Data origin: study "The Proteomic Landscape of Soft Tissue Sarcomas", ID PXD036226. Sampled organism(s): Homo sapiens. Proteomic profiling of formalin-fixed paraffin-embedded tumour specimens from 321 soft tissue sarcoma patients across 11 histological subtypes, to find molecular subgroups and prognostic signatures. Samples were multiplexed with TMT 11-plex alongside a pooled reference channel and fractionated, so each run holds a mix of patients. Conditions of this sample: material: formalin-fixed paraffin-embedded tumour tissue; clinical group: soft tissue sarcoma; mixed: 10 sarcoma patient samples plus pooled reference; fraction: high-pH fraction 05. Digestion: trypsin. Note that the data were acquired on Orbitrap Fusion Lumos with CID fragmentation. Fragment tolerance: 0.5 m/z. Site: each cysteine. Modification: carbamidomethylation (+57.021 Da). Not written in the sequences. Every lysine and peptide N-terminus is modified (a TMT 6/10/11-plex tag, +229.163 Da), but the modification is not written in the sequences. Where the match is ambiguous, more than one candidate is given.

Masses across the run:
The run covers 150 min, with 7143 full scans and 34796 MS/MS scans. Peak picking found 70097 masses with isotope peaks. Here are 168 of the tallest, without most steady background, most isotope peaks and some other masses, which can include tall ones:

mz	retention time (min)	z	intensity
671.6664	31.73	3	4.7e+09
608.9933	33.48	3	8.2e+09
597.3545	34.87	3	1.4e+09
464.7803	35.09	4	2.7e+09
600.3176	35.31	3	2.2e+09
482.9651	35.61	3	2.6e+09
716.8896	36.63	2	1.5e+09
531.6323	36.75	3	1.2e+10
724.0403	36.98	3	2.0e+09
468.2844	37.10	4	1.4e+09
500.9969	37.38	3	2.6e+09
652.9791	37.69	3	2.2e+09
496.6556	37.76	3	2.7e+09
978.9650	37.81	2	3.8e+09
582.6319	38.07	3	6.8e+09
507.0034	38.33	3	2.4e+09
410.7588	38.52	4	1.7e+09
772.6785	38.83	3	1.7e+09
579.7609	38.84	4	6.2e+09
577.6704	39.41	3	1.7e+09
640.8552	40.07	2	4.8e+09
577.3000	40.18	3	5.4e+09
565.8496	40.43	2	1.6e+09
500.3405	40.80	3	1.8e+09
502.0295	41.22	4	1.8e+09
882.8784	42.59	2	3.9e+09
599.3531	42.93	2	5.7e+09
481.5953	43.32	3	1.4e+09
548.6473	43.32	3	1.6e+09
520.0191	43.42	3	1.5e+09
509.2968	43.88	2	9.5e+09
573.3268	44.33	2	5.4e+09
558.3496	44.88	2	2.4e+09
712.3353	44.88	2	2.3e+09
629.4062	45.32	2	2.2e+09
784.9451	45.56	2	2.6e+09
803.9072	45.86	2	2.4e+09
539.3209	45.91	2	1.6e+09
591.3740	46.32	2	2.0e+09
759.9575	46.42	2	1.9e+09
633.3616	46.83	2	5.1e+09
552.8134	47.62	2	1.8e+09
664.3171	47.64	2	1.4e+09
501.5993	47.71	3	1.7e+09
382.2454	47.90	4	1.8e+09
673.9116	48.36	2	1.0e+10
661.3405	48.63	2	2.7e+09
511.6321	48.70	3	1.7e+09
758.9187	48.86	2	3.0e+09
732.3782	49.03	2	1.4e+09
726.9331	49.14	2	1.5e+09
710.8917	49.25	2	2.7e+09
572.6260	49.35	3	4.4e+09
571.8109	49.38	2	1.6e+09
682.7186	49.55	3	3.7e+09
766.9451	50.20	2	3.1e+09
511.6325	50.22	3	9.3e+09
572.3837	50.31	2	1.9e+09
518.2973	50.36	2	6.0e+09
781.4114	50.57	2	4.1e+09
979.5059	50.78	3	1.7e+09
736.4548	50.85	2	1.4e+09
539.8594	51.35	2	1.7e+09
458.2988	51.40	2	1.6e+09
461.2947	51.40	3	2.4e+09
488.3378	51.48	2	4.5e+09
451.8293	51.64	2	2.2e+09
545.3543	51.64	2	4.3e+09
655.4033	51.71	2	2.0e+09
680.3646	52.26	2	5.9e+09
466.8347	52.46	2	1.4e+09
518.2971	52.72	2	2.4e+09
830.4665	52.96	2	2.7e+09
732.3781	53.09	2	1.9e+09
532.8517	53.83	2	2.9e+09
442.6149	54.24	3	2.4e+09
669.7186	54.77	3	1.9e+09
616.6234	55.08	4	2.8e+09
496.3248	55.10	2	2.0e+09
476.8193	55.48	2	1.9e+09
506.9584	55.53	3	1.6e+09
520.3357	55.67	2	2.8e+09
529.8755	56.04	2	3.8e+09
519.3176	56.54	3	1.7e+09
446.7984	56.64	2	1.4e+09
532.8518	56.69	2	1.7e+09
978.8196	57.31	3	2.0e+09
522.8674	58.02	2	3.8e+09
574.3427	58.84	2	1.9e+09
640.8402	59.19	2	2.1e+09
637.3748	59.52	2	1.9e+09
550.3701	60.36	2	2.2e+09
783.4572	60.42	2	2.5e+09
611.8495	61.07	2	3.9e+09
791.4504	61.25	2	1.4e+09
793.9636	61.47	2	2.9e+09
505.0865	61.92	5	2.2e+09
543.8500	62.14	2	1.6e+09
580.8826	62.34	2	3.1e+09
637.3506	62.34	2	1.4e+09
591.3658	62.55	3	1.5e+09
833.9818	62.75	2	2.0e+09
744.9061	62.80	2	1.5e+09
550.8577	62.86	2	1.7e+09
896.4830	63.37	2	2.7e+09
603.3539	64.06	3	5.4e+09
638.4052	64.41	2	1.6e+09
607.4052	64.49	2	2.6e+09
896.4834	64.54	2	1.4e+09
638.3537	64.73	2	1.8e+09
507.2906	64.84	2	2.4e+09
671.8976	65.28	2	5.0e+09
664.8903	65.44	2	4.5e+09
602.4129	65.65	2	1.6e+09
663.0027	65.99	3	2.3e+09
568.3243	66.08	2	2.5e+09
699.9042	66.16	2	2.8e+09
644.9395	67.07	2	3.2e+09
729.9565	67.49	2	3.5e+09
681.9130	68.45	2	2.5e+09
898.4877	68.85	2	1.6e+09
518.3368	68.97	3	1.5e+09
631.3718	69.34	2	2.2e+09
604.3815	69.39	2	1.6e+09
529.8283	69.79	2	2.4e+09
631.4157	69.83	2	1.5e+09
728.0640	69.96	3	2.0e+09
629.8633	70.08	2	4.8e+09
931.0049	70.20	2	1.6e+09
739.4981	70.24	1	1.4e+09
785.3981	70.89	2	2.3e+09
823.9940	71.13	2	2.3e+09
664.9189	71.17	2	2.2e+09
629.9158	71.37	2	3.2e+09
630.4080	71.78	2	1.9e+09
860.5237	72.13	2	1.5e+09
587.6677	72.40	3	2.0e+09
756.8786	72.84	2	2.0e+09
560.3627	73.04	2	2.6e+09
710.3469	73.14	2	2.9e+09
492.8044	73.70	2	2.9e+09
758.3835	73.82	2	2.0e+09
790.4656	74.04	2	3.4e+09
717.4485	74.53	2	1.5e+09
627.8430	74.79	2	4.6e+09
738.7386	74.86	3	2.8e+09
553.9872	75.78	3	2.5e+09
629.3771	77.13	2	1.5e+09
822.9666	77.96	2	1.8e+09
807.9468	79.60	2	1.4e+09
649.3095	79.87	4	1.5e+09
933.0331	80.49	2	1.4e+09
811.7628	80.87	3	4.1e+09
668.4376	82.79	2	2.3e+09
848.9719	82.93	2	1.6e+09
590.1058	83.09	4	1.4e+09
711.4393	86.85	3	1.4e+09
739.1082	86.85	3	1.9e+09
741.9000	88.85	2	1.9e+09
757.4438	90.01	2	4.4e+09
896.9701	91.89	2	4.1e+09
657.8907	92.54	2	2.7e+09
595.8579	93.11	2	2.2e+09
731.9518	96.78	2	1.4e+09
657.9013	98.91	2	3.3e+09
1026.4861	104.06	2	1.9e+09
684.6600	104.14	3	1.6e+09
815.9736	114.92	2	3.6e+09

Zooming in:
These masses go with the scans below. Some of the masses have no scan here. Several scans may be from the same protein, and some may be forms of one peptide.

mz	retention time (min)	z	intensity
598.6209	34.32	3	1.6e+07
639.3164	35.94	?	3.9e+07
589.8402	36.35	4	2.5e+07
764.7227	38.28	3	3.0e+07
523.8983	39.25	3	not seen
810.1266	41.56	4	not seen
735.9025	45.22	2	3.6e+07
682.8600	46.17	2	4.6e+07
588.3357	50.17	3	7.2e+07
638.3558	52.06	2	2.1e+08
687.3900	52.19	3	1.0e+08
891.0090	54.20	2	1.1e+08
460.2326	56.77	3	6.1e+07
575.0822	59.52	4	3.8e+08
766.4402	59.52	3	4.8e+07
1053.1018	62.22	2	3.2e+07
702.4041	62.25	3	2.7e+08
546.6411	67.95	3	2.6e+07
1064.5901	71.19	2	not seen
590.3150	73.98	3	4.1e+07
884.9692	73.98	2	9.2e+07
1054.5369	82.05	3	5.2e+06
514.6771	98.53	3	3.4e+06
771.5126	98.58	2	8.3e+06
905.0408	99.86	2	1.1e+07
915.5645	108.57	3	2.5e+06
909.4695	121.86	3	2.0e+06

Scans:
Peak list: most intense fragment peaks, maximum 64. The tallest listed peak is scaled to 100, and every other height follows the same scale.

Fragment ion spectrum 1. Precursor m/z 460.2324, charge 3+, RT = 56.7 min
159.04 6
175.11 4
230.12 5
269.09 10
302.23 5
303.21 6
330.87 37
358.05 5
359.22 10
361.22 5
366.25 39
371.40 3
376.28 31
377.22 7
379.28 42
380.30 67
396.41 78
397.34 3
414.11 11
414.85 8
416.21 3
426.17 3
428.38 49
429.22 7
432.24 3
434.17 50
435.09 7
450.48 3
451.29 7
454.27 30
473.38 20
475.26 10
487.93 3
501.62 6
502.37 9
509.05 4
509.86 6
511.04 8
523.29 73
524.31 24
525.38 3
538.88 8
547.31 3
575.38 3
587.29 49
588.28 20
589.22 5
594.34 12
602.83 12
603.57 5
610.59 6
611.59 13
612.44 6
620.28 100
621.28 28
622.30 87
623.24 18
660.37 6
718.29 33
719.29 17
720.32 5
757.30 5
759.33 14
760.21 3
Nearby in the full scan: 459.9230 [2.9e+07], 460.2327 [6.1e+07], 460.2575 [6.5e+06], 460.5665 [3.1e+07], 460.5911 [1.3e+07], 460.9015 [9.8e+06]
Hits: {"MGGFHWMQR": "99%"}
Source protein: Transcription elongation factor A protein-like 3 (TCEAL3, Q969E4) (or a close relative)
Annotated peaks: 620.28 y4, 622.30 b4, 380.30 b5 2+, 434.17 y3, 379.28 y5 2+, 454.27 precursor-H2O 3+, 621.28 y4 isotope, 473.38 b6 2+, 623.24 b4 isotope, 759.33 b5, 602.83 b8 2+, 475.26 b3, 538.88 b7 2+, 435.09 y3 isotope, 303.21 y2, 159.04 imm. W, 509.86 y8 2+, 361.22 b1, 757.30 y5, 175.11 y1, 760.21 b5 isotope, 416.21 y3-H2O

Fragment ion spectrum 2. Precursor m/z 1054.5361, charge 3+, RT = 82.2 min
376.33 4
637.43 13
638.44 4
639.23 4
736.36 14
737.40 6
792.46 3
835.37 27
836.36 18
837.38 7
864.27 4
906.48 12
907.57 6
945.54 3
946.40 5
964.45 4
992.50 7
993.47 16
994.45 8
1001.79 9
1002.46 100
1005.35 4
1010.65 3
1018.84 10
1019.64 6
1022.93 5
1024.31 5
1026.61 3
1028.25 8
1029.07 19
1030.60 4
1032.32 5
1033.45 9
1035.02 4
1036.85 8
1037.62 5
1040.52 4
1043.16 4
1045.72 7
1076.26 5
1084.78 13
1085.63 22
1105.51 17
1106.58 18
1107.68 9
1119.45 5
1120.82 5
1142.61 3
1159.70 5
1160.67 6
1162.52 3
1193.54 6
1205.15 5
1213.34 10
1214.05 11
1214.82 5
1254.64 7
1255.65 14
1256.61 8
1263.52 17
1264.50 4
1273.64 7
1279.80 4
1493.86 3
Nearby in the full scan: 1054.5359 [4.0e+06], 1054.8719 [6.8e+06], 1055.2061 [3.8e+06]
Hits: {"TGPCFTVISN(deam)QM(ox)CQGQLSGIVCTK": "25%", "TGPCFTVISNQM(ox)CQGQLSGIVCTK selected as M+1": "25%", "TGPCFTVISNQM(ox)CQ(deam)GQLSGIVCTK": "15%", "TGPCFTVISNQ(deam)M(ox)CQGQLSGIVCTK": "15%", "another sequence or form": "20%"}
Source protein: Fibrillin-1 (FBN1, P35555)
Annotated peaks for the first candidate: 1085.63 y17 2+, 1029.07 y16 2+, 1106.58 y8, 1263.52 b21 2+, 1105.51 b8, 993.47 y7, 736.36 y4, 637.43 y3, 906.48 y6, 1214.05 b20 2+, 1107.68 y8 isotope, 994.45 y7 isotope, 992.50 b7, 1273.64 y10-H2O, 737.40 y4 isotope, 907.57 y6 isotope, 1119.45 b18-H2O 2+, 376.33 y1, 638.44 y3 isotope

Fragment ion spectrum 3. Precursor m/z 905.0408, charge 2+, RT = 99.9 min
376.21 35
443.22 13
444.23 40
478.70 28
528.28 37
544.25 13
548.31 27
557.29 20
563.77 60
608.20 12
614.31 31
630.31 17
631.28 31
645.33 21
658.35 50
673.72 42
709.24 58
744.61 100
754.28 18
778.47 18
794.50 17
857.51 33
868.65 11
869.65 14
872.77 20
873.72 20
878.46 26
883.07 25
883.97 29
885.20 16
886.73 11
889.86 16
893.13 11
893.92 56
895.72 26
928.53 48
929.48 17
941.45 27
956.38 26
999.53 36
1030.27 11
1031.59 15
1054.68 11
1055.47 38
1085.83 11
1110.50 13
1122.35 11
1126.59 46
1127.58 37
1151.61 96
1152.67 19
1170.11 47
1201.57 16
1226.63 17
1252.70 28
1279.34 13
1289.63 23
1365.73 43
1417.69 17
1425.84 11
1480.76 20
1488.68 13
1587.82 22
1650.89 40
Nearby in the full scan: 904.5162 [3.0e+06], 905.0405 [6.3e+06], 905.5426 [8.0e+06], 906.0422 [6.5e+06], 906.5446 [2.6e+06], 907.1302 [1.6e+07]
Hits: {"VDLTPIYGLTMK": "99%"}
Source protein: Cytochrome P450 1A2 (CYP1A2, P05177)
Annotated peaks: 1151.61 y8, 658.35 b4, 1365.73 y10, 444.23 b2, 528.28 y7 2+, 376.21 y1, 1252.70 y9, 941.45 y6, 1480.76 y11, 557.29 b3, 1152.67 y8 isotope, 778.47 y5, 630.31 a4, 1201.57 b9, 1031.59 b7, 608.20 y3, 1054.68 y7

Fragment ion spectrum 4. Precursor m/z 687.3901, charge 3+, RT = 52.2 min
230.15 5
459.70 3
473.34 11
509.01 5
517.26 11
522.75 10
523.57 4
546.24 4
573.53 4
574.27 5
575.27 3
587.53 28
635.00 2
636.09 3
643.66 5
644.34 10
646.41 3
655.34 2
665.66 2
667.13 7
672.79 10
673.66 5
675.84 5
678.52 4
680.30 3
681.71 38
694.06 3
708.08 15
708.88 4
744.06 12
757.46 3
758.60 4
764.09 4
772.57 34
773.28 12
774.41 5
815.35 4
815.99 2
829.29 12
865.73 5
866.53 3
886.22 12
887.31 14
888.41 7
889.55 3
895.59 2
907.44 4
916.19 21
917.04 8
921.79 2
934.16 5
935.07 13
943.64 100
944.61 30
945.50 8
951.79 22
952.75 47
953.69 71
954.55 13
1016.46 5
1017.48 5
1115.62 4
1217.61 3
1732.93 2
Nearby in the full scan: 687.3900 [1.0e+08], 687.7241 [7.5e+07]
Hits: {"TNE(me)KVELQELNDR": "85%", "another sequence or form": "15%"}
Source protein: Vimentin (VIM, P08670) (or a close relative)
Annotated peaks: 943.64 b12 2+, 681.71 precursor-H2O 3+, 772.57 b9 2+, 587.53 b6 2+, 708.08 b8 2+, 887.31 y7, 886.22 b11 2+, 829.29 b10 2+, 517.26 y4, 473.34 b4 2+, 522.75 b5 2+, 644.34 b7 2+, 888.41 y7 isotope, 509.01 y8 2+, 865.73 y12 2+, 1016.46 y8, 1115.62 y9, 646.41 y5, 635.00 b7-H2O 2+

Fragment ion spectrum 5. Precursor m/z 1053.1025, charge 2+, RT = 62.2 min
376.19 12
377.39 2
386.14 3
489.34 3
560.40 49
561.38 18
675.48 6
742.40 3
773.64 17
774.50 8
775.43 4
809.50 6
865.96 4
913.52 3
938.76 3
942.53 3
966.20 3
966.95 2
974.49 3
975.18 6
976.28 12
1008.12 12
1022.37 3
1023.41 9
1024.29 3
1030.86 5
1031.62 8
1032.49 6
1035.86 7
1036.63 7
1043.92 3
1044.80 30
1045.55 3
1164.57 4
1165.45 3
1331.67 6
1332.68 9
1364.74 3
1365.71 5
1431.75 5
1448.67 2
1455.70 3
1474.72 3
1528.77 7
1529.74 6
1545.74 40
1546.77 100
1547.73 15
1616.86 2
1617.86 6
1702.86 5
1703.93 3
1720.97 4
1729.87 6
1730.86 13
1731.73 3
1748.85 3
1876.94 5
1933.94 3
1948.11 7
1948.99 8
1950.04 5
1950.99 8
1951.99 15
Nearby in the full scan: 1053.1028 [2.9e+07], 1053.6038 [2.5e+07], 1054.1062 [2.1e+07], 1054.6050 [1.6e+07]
Hits: {"RQVQSLTCEVDALK": "99%"}
Source protein: Vimentin (VIM, P08670)
Annotated peaks: 560.40 y3, 1545.74 b11, 1044.80 precursor-NH3 2+, 561.38 y3 isotope, 773.64 b11 2+, 376.19 y1, 774.50 y5, 1528.77 b11-NH3, 1331.67 b9, 1729.87 b13, 1529.74 b11-NH3 isotope, 675.48 y4, 1702.86 y13-NH3, 1164.57 y8, 775.43 y5 isotope, 1165.45 y8 isotope, 386.14 b1, 1045.55 y7-H2O, 1364.74 y10, 1474.72 y11-H2O, 489.34 y2, 1703.93 y13-NH3 isotope, 913.52 a6, 1616.86 b12

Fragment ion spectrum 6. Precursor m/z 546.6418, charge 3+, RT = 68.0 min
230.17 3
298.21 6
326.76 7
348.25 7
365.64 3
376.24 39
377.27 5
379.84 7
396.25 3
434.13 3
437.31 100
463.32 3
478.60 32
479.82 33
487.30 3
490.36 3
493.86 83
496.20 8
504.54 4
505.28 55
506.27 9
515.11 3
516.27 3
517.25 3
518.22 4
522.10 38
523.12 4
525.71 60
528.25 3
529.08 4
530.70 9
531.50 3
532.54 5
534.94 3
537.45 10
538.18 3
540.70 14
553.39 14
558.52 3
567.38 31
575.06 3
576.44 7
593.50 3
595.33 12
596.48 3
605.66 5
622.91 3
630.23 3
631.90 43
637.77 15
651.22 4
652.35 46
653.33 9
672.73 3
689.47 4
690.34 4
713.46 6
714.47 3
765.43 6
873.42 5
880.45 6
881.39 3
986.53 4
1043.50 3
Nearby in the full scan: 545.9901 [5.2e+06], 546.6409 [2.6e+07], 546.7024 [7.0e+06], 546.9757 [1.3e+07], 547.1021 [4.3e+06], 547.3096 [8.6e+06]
Hits: {"EHVYDLFEK": "99%"}
Source protein: Spliceosome associated factor 3, U4/U6 recycling protein (SART3, Q15020)
Annotated peaks: 437.31 b5 2+, 493.86 b6 2+, 505.28 y2, 652.35 y3, 631.90 b8 2+, 376.24 y1, 522.10 y6 2+, 567.38 b7 2+ or a3, 540.70 precursor-H2O 3+, 595.33 b3, 506.27 y2 isotope, 653.33 y3 isotope, 496.20 b2, 379.84 b4 2+, 880.45 y5, 765.43 y4, 377.27 y1 isotope, 873.42 b5, 986.53 b6, 487.30 y2-H2O, 596.48 b3 isotope, 881.39 y5 isotope, 1043.50 y6

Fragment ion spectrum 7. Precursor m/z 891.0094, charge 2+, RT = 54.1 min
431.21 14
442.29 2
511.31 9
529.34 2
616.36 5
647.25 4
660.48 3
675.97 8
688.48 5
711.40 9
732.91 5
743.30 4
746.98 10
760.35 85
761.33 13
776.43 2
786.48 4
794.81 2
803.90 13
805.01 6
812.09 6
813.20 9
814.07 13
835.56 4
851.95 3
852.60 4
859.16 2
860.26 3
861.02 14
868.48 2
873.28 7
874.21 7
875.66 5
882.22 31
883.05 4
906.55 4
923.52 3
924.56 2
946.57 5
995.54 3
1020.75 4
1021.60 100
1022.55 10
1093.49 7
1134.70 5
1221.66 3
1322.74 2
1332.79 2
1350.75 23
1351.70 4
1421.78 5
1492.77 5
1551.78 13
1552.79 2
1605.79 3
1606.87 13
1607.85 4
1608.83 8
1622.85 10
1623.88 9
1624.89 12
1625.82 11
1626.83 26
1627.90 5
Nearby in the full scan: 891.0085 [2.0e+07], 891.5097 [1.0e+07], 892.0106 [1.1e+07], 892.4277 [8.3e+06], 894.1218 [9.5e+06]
Hits: no confident match

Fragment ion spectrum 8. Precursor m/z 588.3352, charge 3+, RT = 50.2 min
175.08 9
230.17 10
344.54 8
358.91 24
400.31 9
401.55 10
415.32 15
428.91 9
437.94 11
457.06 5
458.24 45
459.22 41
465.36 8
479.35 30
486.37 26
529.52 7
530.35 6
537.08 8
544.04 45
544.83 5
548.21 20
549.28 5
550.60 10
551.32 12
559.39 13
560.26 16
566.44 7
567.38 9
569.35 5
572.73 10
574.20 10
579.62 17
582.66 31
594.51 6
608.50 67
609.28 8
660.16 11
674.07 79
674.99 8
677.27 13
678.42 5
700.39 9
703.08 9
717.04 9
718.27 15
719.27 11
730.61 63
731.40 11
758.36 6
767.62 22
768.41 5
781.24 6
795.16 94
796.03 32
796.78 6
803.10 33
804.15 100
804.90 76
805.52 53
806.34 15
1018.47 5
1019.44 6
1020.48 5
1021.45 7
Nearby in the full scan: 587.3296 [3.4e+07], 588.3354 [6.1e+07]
Hits: {"EKLQEEMLQ(deam)R": "98%"}
Source protein: Vimentin (VIM, P08670)
Annotated peaks: 795.16 b9 2+, 674.07 b7 2+, 608.50 b6 2+, 730.61 b8 2+, 544.04 b5 2+, 582.66 precursor-H2O 3+, 479.35 b4 2+, 358.91 b2 2+ or b1, 548.21 y4, 415.32 b3 2+, 677.27 y5, 703.08 y9 2+, 175.08 y1, 549.28 y4 isotope, 678.42 y5 isotope

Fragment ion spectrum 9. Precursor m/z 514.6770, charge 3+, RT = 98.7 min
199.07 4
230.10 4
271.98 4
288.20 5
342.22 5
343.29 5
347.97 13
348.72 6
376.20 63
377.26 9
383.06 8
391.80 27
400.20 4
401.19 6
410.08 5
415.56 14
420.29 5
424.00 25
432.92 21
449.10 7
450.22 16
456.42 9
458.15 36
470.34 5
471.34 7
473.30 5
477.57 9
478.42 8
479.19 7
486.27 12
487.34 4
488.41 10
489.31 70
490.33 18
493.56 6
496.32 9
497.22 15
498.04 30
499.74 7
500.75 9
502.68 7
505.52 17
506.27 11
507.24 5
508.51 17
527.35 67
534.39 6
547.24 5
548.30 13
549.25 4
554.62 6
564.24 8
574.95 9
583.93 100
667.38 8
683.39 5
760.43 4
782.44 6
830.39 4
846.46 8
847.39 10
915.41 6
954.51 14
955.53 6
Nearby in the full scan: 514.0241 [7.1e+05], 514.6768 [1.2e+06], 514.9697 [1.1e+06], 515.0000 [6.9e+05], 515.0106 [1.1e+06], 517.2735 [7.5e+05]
Hits: {"LQVLVGDVLK": "99%"}
Source protein: Dimethyladenosine transferase (DIMT1, Q9UNQ2)
Annotated peaks: 583.93 b9 2+, 489.31 y2, 527.35 b8 2+, 376.20 y1, 391.80 b5 2+, 490.33 y2 isotope, 954.51 b7, 377.26 y1 isotope, 574.95 b9-H2O 2+, 955.53 b7 isotope, 782.44 b5, 683.39 b4, 420.29 b6 2+, 760.43 y5

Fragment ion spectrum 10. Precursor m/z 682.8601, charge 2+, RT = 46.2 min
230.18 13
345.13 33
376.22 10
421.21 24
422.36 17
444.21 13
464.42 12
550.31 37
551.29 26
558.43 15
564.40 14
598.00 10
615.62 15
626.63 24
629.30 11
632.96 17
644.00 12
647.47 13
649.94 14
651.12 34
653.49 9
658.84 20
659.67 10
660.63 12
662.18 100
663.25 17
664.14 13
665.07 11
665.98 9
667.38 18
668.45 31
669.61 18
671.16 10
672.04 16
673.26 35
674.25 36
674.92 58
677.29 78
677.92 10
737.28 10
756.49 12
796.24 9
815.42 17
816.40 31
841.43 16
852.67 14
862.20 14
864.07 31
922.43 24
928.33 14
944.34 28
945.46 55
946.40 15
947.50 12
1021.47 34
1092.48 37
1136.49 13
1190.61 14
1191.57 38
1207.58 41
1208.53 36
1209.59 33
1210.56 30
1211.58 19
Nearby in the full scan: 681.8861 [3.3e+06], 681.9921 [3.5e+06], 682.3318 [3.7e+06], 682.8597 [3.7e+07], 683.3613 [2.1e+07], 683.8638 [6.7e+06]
Hits: {"DVNQ(deam)QEFVR": "45%", "DVNQQ(deam)EFVR": "35%", "another sequence or form": "20%"}
Source protein: Small ribosomal subunit protein eS19 (RPS19, P39019), if the peptide is right
Annotated peaks for the first candidate: 550.31 y4, 674.25 precursor-H2O 2+, 345.13 b1, 944.34 b6, 421.21 y3, 815.42 b5, 558.43 b3, 1190.61 b8, 444.21 b2

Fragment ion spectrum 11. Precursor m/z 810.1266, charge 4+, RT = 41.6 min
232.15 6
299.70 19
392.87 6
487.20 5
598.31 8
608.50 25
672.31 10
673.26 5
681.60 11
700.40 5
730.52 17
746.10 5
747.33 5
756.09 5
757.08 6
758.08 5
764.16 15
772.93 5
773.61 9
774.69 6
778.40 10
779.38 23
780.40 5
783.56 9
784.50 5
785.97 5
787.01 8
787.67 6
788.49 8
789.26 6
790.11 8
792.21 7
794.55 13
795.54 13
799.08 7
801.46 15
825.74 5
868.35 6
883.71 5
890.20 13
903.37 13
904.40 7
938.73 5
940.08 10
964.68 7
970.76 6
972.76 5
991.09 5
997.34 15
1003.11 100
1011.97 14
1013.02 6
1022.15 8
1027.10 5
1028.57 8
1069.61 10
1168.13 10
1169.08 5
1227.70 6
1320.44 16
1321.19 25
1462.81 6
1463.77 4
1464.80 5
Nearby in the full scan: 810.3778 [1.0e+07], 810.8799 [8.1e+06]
Hits: {"RPDGEGCVDEN(deam)ECQTKPGICEN(deam)GR": "80%", "RPDGEGCVDENECQ(deam)TKPGICEN(deam)GR": "15%"}
Source protein: Fibrillin-1 (FBN1, P35555)
Annotated peaks for the first candidate: 1003.11 b22 3+ or y15-H2O 2+, 608.50 b9 2+, 779.38 b16 3+, 299.70 b3 2+, 730.52 b11 2+, 1320.44 y21 2+, 1011.97 y15 2+, 903.37 y8, 890.20 y13 2+, 681.60 y10 2+, 1168.13 b16 2+, 1069.61 y16 2+, 598.31 b3, 904.40 y8 isotope, 392.87 b5 2+, 232.15 y2, 1227.70 y19 2+, 785.97 b12-H2O 2+, 825.74 y12 2+

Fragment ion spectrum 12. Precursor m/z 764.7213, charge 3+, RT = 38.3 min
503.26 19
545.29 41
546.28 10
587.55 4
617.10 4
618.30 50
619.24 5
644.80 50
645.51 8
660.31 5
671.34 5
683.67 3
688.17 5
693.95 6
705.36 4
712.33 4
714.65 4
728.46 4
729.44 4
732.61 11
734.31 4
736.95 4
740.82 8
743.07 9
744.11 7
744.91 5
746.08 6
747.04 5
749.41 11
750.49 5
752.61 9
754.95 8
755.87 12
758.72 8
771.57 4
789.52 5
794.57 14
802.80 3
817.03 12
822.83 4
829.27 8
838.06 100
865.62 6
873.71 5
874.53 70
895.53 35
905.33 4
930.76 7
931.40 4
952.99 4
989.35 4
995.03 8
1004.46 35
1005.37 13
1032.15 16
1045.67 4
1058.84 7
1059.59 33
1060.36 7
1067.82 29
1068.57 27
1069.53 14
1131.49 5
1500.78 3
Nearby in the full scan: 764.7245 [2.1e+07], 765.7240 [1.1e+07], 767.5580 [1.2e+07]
Hits: no peptide assigned

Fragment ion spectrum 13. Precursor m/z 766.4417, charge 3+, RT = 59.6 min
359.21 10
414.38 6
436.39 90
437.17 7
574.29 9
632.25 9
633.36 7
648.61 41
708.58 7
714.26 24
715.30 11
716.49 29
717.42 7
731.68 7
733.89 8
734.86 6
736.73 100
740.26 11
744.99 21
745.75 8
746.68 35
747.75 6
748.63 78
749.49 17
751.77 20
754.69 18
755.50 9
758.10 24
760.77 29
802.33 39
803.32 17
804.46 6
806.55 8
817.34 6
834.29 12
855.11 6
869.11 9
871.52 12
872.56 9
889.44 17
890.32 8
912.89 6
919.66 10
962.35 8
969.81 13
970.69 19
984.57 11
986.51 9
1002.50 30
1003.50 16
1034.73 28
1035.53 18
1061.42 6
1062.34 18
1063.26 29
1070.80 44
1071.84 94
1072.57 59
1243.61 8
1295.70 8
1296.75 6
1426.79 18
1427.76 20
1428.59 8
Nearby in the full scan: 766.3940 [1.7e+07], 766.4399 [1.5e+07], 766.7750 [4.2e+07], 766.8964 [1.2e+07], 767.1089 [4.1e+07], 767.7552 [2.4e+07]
Hits: {"ETNLDSLPLVDTHSKR(me)": "75%", "ETNLDSLPLVD(me)THSKR": "10%", "another sequence or form": "15%"}
Source protein: Vimentin (VIM, P08670), if the peptide is right
Annotated peaks for the first candidate: 436.39 y5 2+, 748.63 y11 2+, 648.61 y9 2+, 802.33 b5, 1002.50 b7, 760.77 precursor-H2O 3+, 714.26 b11 2+, 1427.76 b11 isotope, 1426.79 b11, 889.44 b6, 803.32 b5 isotope, 1003.50 b7 isotope, 871.52 y5, 984.57 b7-H2O, 359.21 b1, 919.66 y14 2+, 986.51 y6, 574.29 b3, 890.32 b6 isotope, 1295.70 y9, 1296.75 y9 isotope

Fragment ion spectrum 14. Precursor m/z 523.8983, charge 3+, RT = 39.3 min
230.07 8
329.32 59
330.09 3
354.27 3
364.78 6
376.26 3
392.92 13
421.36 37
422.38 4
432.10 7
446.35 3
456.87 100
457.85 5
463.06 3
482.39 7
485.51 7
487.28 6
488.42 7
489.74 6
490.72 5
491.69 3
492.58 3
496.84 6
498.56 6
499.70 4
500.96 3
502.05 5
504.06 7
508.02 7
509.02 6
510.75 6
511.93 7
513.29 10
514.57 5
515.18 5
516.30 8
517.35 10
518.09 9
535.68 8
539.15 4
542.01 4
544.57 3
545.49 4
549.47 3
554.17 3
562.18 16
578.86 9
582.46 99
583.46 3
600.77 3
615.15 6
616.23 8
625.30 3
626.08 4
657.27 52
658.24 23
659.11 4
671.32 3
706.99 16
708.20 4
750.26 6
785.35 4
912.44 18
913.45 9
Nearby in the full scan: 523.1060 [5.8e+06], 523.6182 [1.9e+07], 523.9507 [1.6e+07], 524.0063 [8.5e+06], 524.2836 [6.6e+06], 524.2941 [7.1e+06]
Hits: {"NCMDIDECQR": "90%"}
Source protein: Fibrillin-1 (FBN1, P35555)
Annotated peaks: 518.09 precursor-H2O 3+, 750.26 b4, 354.27 y5 2+

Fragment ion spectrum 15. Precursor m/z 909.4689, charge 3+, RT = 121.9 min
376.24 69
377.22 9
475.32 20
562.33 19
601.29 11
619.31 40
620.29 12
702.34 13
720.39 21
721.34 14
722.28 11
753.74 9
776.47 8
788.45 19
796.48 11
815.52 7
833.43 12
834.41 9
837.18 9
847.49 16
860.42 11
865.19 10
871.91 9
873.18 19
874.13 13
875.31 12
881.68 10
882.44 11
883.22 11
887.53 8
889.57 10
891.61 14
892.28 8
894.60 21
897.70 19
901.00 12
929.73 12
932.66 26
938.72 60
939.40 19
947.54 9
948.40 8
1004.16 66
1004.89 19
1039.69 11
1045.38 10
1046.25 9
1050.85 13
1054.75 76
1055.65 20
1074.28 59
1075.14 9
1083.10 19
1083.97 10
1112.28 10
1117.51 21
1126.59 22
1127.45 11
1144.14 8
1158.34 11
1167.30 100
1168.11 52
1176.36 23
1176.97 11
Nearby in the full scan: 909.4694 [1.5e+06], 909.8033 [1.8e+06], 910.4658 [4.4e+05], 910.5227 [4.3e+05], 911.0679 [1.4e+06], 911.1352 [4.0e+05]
Hits: {"YLDGMDSDFTSMTSLLTGSVK": "90%"}
Source protein: BET1-like protein (BET1L, Q9NYM9)
Annotated peaks: 1167.30 y20 2+ or b20-H2O 2+, 1054.75 b17 2+, 376.24 y1, 1004.16 b16 2+, 938.72 b15-H2O 2+, 1074.28 b18-H2O 2+, 619.31 y4, 1126.59 b19 2+ or b8, 720.39 y5, 475.32 y2, 562.33 y3, 1083.10 b18 2+, 847.49 b13 2+, 833.43 y6, 620.29 y4 isotope, 377.22 y1 isotope, 947.54 b15 2+, 815.52 y6-H2O

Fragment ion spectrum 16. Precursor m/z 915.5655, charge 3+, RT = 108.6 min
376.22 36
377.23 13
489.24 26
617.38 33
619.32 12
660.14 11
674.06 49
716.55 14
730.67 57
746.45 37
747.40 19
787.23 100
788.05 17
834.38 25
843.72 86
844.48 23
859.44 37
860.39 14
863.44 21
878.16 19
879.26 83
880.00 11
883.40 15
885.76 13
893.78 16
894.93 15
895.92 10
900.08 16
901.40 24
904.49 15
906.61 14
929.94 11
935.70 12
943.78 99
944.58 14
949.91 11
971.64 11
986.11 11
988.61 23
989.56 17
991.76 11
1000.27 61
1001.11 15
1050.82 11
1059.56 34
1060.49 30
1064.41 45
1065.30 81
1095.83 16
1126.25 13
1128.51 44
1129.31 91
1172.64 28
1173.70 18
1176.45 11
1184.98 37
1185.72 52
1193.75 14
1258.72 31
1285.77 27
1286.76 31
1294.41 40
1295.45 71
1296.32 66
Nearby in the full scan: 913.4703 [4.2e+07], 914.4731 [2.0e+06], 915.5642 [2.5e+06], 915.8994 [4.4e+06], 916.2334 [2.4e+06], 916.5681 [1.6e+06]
Hits: {"FLEQQNKILLAELEQLK": "99%"}
Source protein: Vimentin (VIM, P08670)
Annotated peaks: 787.23 b9 2+, 943.78 b12 2+, 843.72 b10 2+, 879.26 b11 2+, 1000.27 b13 2+, 730.67 b8 2+, 674.06 b7 2+, 1064.41 b14 2+, 1128.51 b15 2+ or y15 2+, 1184.98 y16 2+ or b16 2+, 746.45 y4, 859.44 y5, 376.22 y1, 1059.56 y7, 617.38 y3, 1172.64 y8, 1285.77 y9, 489.24 y2, 988.61 y6, 1173.70 y8 isotope, 860.39 y5 isotope, 935.70 y12 2+, 619.32 b3

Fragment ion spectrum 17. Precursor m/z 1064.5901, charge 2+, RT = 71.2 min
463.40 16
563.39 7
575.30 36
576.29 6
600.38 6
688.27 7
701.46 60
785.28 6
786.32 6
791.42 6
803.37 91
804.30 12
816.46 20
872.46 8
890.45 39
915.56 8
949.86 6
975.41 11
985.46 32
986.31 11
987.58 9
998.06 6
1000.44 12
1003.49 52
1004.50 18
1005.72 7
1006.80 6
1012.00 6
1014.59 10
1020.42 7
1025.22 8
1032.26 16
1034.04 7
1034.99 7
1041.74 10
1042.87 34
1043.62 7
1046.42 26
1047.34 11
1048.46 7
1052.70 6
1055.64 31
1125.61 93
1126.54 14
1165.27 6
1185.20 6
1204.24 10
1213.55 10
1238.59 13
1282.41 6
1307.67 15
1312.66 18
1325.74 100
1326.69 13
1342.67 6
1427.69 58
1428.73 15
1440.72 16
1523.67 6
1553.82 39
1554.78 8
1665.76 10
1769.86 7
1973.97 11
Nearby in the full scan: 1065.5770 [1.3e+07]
Hits: {"ETN(deam)LDSLPLVDTHSK": "98%"}
Source protein: Vimentin (VIM, P08670)
Annotated peaks: 1325.74 y10, 1125.61 y8, 803.37 b5, 701.46 y4, 1427.69 b11, 1003.49 b7, 890.45 b6, 1553.82 y12, 575.30 b3, 985.46 b7-H2O, 1055.64 precursor-H2O 2+, 816.46 y5, 1312.66 b10, 1004.50 b7 isotope, 463.40 y2, 1440.72 y11, 1307.67 y10-H2O, 1428.73 b11 isotope, 1126.54 y8 isotope, 1238.59 y9, 1326.69 y10 isotope, 804.30 b5 isotope, 975.41 a7, 986.31 b7-H2O isotope, 1213.55 b9, 1665.76 b13, 915.56 y6, 1554.78 y12 isotope, 872.46 b6-H2O, 688.27 b4, 1769.86 y14, 563.39 y8 2+, 576.29 b3 isotope, 600.38 y3, 786.32 b5-NH3, 785.28 b5-H2O

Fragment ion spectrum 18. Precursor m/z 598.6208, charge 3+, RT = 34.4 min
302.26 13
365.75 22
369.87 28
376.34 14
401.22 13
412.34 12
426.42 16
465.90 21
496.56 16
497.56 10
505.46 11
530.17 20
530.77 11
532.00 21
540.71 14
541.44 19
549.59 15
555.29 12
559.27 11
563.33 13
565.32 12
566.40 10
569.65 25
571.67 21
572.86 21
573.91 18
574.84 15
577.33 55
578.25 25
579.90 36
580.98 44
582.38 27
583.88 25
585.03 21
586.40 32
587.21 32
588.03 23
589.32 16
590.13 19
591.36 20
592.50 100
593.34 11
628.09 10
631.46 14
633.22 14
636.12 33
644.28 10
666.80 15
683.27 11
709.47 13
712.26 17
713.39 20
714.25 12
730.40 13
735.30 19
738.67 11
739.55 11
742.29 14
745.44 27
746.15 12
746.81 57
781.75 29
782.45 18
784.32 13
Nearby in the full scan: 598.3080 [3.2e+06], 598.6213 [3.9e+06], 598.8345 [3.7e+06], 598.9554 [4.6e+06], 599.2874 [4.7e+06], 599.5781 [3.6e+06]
Hits: {"TVYHAEEVQ(deam)CDGR": "95%"}
Source protein: Cysteine and glycine-rich protein 2 (CSRP2, Q16527)
Annotated peaks: 579.90 b8 2+, 636.12 y5, 465.90 b6 2+, 735.30 y6, 730.40 b4, 565.32 a3, 644.28 b9 2+

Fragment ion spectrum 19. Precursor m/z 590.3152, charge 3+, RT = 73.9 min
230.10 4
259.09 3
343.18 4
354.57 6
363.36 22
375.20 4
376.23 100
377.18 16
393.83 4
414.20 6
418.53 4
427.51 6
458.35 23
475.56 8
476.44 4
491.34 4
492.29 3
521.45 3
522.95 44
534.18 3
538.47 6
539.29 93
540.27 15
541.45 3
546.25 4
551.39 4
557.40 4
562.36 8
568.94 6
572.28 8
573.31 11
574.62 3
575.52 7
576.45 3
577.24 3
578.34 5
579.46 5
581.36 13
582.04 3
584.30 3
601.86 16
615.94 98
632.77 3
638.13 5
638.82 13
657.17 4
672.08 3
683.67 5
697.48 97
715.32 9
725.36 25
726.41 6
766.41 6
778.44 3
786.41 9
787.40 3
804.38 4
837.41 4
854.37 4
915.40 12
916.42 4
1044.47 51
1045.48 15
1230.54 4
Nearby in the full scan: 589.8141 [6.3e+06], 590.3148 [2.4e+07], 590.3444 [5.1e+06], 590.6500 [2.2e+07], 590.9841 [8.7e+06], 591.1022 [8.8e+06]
Hits: {"N(deam)LQEAEEWYK": "85%", "NLQ(deam)EAEEWYK": "15%"}
Source protein: Vimentin (VIM, P08670) (or a close relative)
Annotated peaks for the first candidate: 376.23 y1, 615.94 b8 2+, 697.48 b9 2+, 539.29 y2, 1044.47 b7, 522.95 b7 2+, 725.36 y3, 458.35 b6 2+ or b2, 363.36 y3 2+, 377.18 y1 isotope, 540.27 y2 isotope, 1045.48 b7 isotope, 915.40 b6, 715.32 b4, 786.41 b5, 726.41 y3 isotope, 916.42 b6 isotope, 837.41 y4-NH3, 1230.54 b8, 854.37 y4, 393.83 b5 2+, 787.40 b5 isotope

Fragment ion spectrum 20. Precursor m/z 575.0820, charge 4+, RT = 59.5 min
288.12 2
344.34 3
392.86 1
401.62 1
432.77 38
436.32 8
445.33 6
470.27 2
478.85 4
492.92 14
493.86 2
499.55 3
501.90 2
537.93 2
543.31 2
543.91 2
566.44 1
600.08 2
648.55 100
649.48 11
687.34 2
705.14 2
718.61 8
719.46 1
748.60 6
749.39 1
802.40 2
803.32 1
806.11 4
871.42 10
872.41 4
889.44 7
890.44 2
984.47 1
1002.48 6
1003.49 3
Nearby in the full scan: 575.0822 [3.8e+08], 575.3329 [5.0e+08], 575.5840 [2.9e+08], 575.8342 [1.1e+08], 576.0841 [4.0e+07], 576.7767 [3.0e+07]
Hits: {"ETNLDSLPLVD(me)THSKR": "60%", "ETNLDSLPLVDTHSKR(me)": "25%"}
Source protein: Vimentin (VIM, P08670)
Annotated peaks for the first candidate: 648.55 y9 2+, 432.77 y9 3+, 492.92 b7-H2O 2+, 871.42 b6-H2O, 436.32 b6-H2O 2+, 889.44 b6, 1002.48 b7, 748.60 y11 2+, 806.11 y12 2+, 499.55 y11 3+, 1003.49 b7 isotope, 600.08 y8 2+, 890.44 b6 isotope, 543.31 y7 2+, 705.14 y10 2+, 687.34 b4, 802.40 b5

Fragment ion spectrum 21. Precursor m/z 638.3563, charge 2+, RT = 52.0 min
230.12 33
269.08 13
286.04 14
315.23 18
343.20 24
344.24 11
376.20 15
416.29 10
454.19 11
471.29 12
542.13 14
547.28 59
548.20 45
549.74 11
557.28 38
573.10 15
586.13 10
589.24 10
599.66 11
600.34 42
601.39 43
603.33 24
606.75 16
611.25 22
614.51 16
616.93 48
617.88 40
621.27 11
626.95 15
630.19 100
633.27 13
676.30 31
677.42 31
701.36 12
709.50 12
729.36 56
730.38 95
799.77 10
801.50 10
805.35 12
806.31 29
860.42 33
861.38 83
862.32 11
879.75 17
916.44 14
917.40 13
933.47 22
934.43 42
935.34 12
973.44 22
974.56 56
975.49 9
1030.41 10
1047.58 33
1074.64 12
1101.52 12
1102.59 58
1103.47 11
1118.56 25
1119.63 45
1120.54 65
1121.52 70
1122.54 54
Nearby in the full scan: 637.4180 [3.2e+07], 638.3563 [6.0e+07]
Hits: {"LQEEMLQR": "99%"}
Source protein: Vimentin (VIM, P08670)
Annotated peaks: 547.28 y4, 729.36 b4, 600.34 b3, 860.42 b5, 676.30 y5, 343.20 b1, 973.44 b6, 933.47 y7, 315.23 a1, 916.44 y7-NH3, 471.29 b2, 1101.52 b7, 701.36 a4, 805.35 y6, 454.19 b2-NH3, 416.29 y3

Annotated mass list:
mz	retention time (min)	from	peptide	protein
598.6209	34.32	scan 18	TVYHAEEVQ(deam)CDGR	CSRP2
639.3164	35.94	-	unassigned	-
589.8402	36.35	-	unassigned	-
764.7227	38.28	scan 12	unassigned	-
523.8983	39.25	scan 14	NCMDIDECQR	FBN1
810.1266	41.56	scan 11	RPDGEGCVDEN(deam)ECQTKPGICEN(deam)GR (site uncertain)	FBN1
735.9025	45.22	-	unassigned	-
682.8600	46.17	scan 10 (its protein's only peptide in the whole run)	DVNQ(deam)QEFVR (only a guess)	RPS19, if the peptide is right (rests on one peptide)
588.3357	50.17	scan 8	EKLQEEMLQ(deam)R	VIM
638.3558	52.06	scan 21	LQEEMLQR	VIM
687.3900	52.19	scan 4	TNE(me)KVELQELNDR	VIM (or a close relative)
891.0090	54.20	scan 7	unassigned	-
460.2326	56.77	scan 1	MGGFHWMQR	TCEAL3 (or a close relative)
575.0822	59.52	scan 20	ETNLDSLPLVD(me)THSKR (site uncertain)	VIM
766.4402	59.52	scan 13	ETNLDSLPLVDTHSKR(me) (uncertain)	VIM, if the peptide is right
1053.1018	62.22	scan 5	RQVQSLTCEVDALK	VIM
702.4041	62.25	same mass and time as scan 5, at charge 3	RQVQSLTCEVDALK	VIM
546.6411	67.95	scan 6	EHVYDLFEK	SART3
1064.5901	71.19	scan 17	ETN(deam)LDSLPLVDTHSK	VIM
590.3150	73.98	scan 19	N(deam)LQEAEEWYK (site uncertain)	VIM (or a close relative)
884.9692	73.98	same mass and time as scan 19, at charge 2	N(deam)LQEAEEWYK (site uncertain)	VIM (or a close relative)
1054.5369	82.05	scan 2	TGPCFTVISN(deam)QM(ox)CQGQLSGIVCTK (modification uncertain)	FBN1
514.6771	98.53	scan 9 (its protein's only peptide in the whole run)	LQVLVGDVLK	DIMT1 (rests on one peptide)
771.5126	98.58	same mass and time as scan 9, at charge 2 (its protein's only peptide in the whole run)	LQVLVGDVLK	DIMT1 (rests on one peptide)
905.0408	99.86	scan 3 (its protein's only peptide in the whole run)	VDLTPIYGLTMK	CYP1A2 (rests on one peptide)
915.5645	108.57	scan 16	FLEQQNKILLAELEQLK	VIM
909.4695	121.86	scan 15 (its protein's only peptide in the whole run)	YLDGMDSDFTSMTSLLTGSVK	BET1L (rests on one peptide)

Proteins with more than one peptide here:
- Scans 2, 11 and 14: 3 peptides of Fibrillin-1 (FBN1, P35555). These scans cover residues 183-206, 1110-1119 and 2283-2306 of its 2871 residues.
- Scans 4, 5, 8, 16, 17, 19, 20 and 21: 8 peptides of Vimentin (VIM, P08670). These scans cover residues 101-113, 123-139, 187-196, 283-292, 321-334 and 425-440 of its 466 residues. 2 of the peptides could also come from a close relative. Scan 13 may belong here too.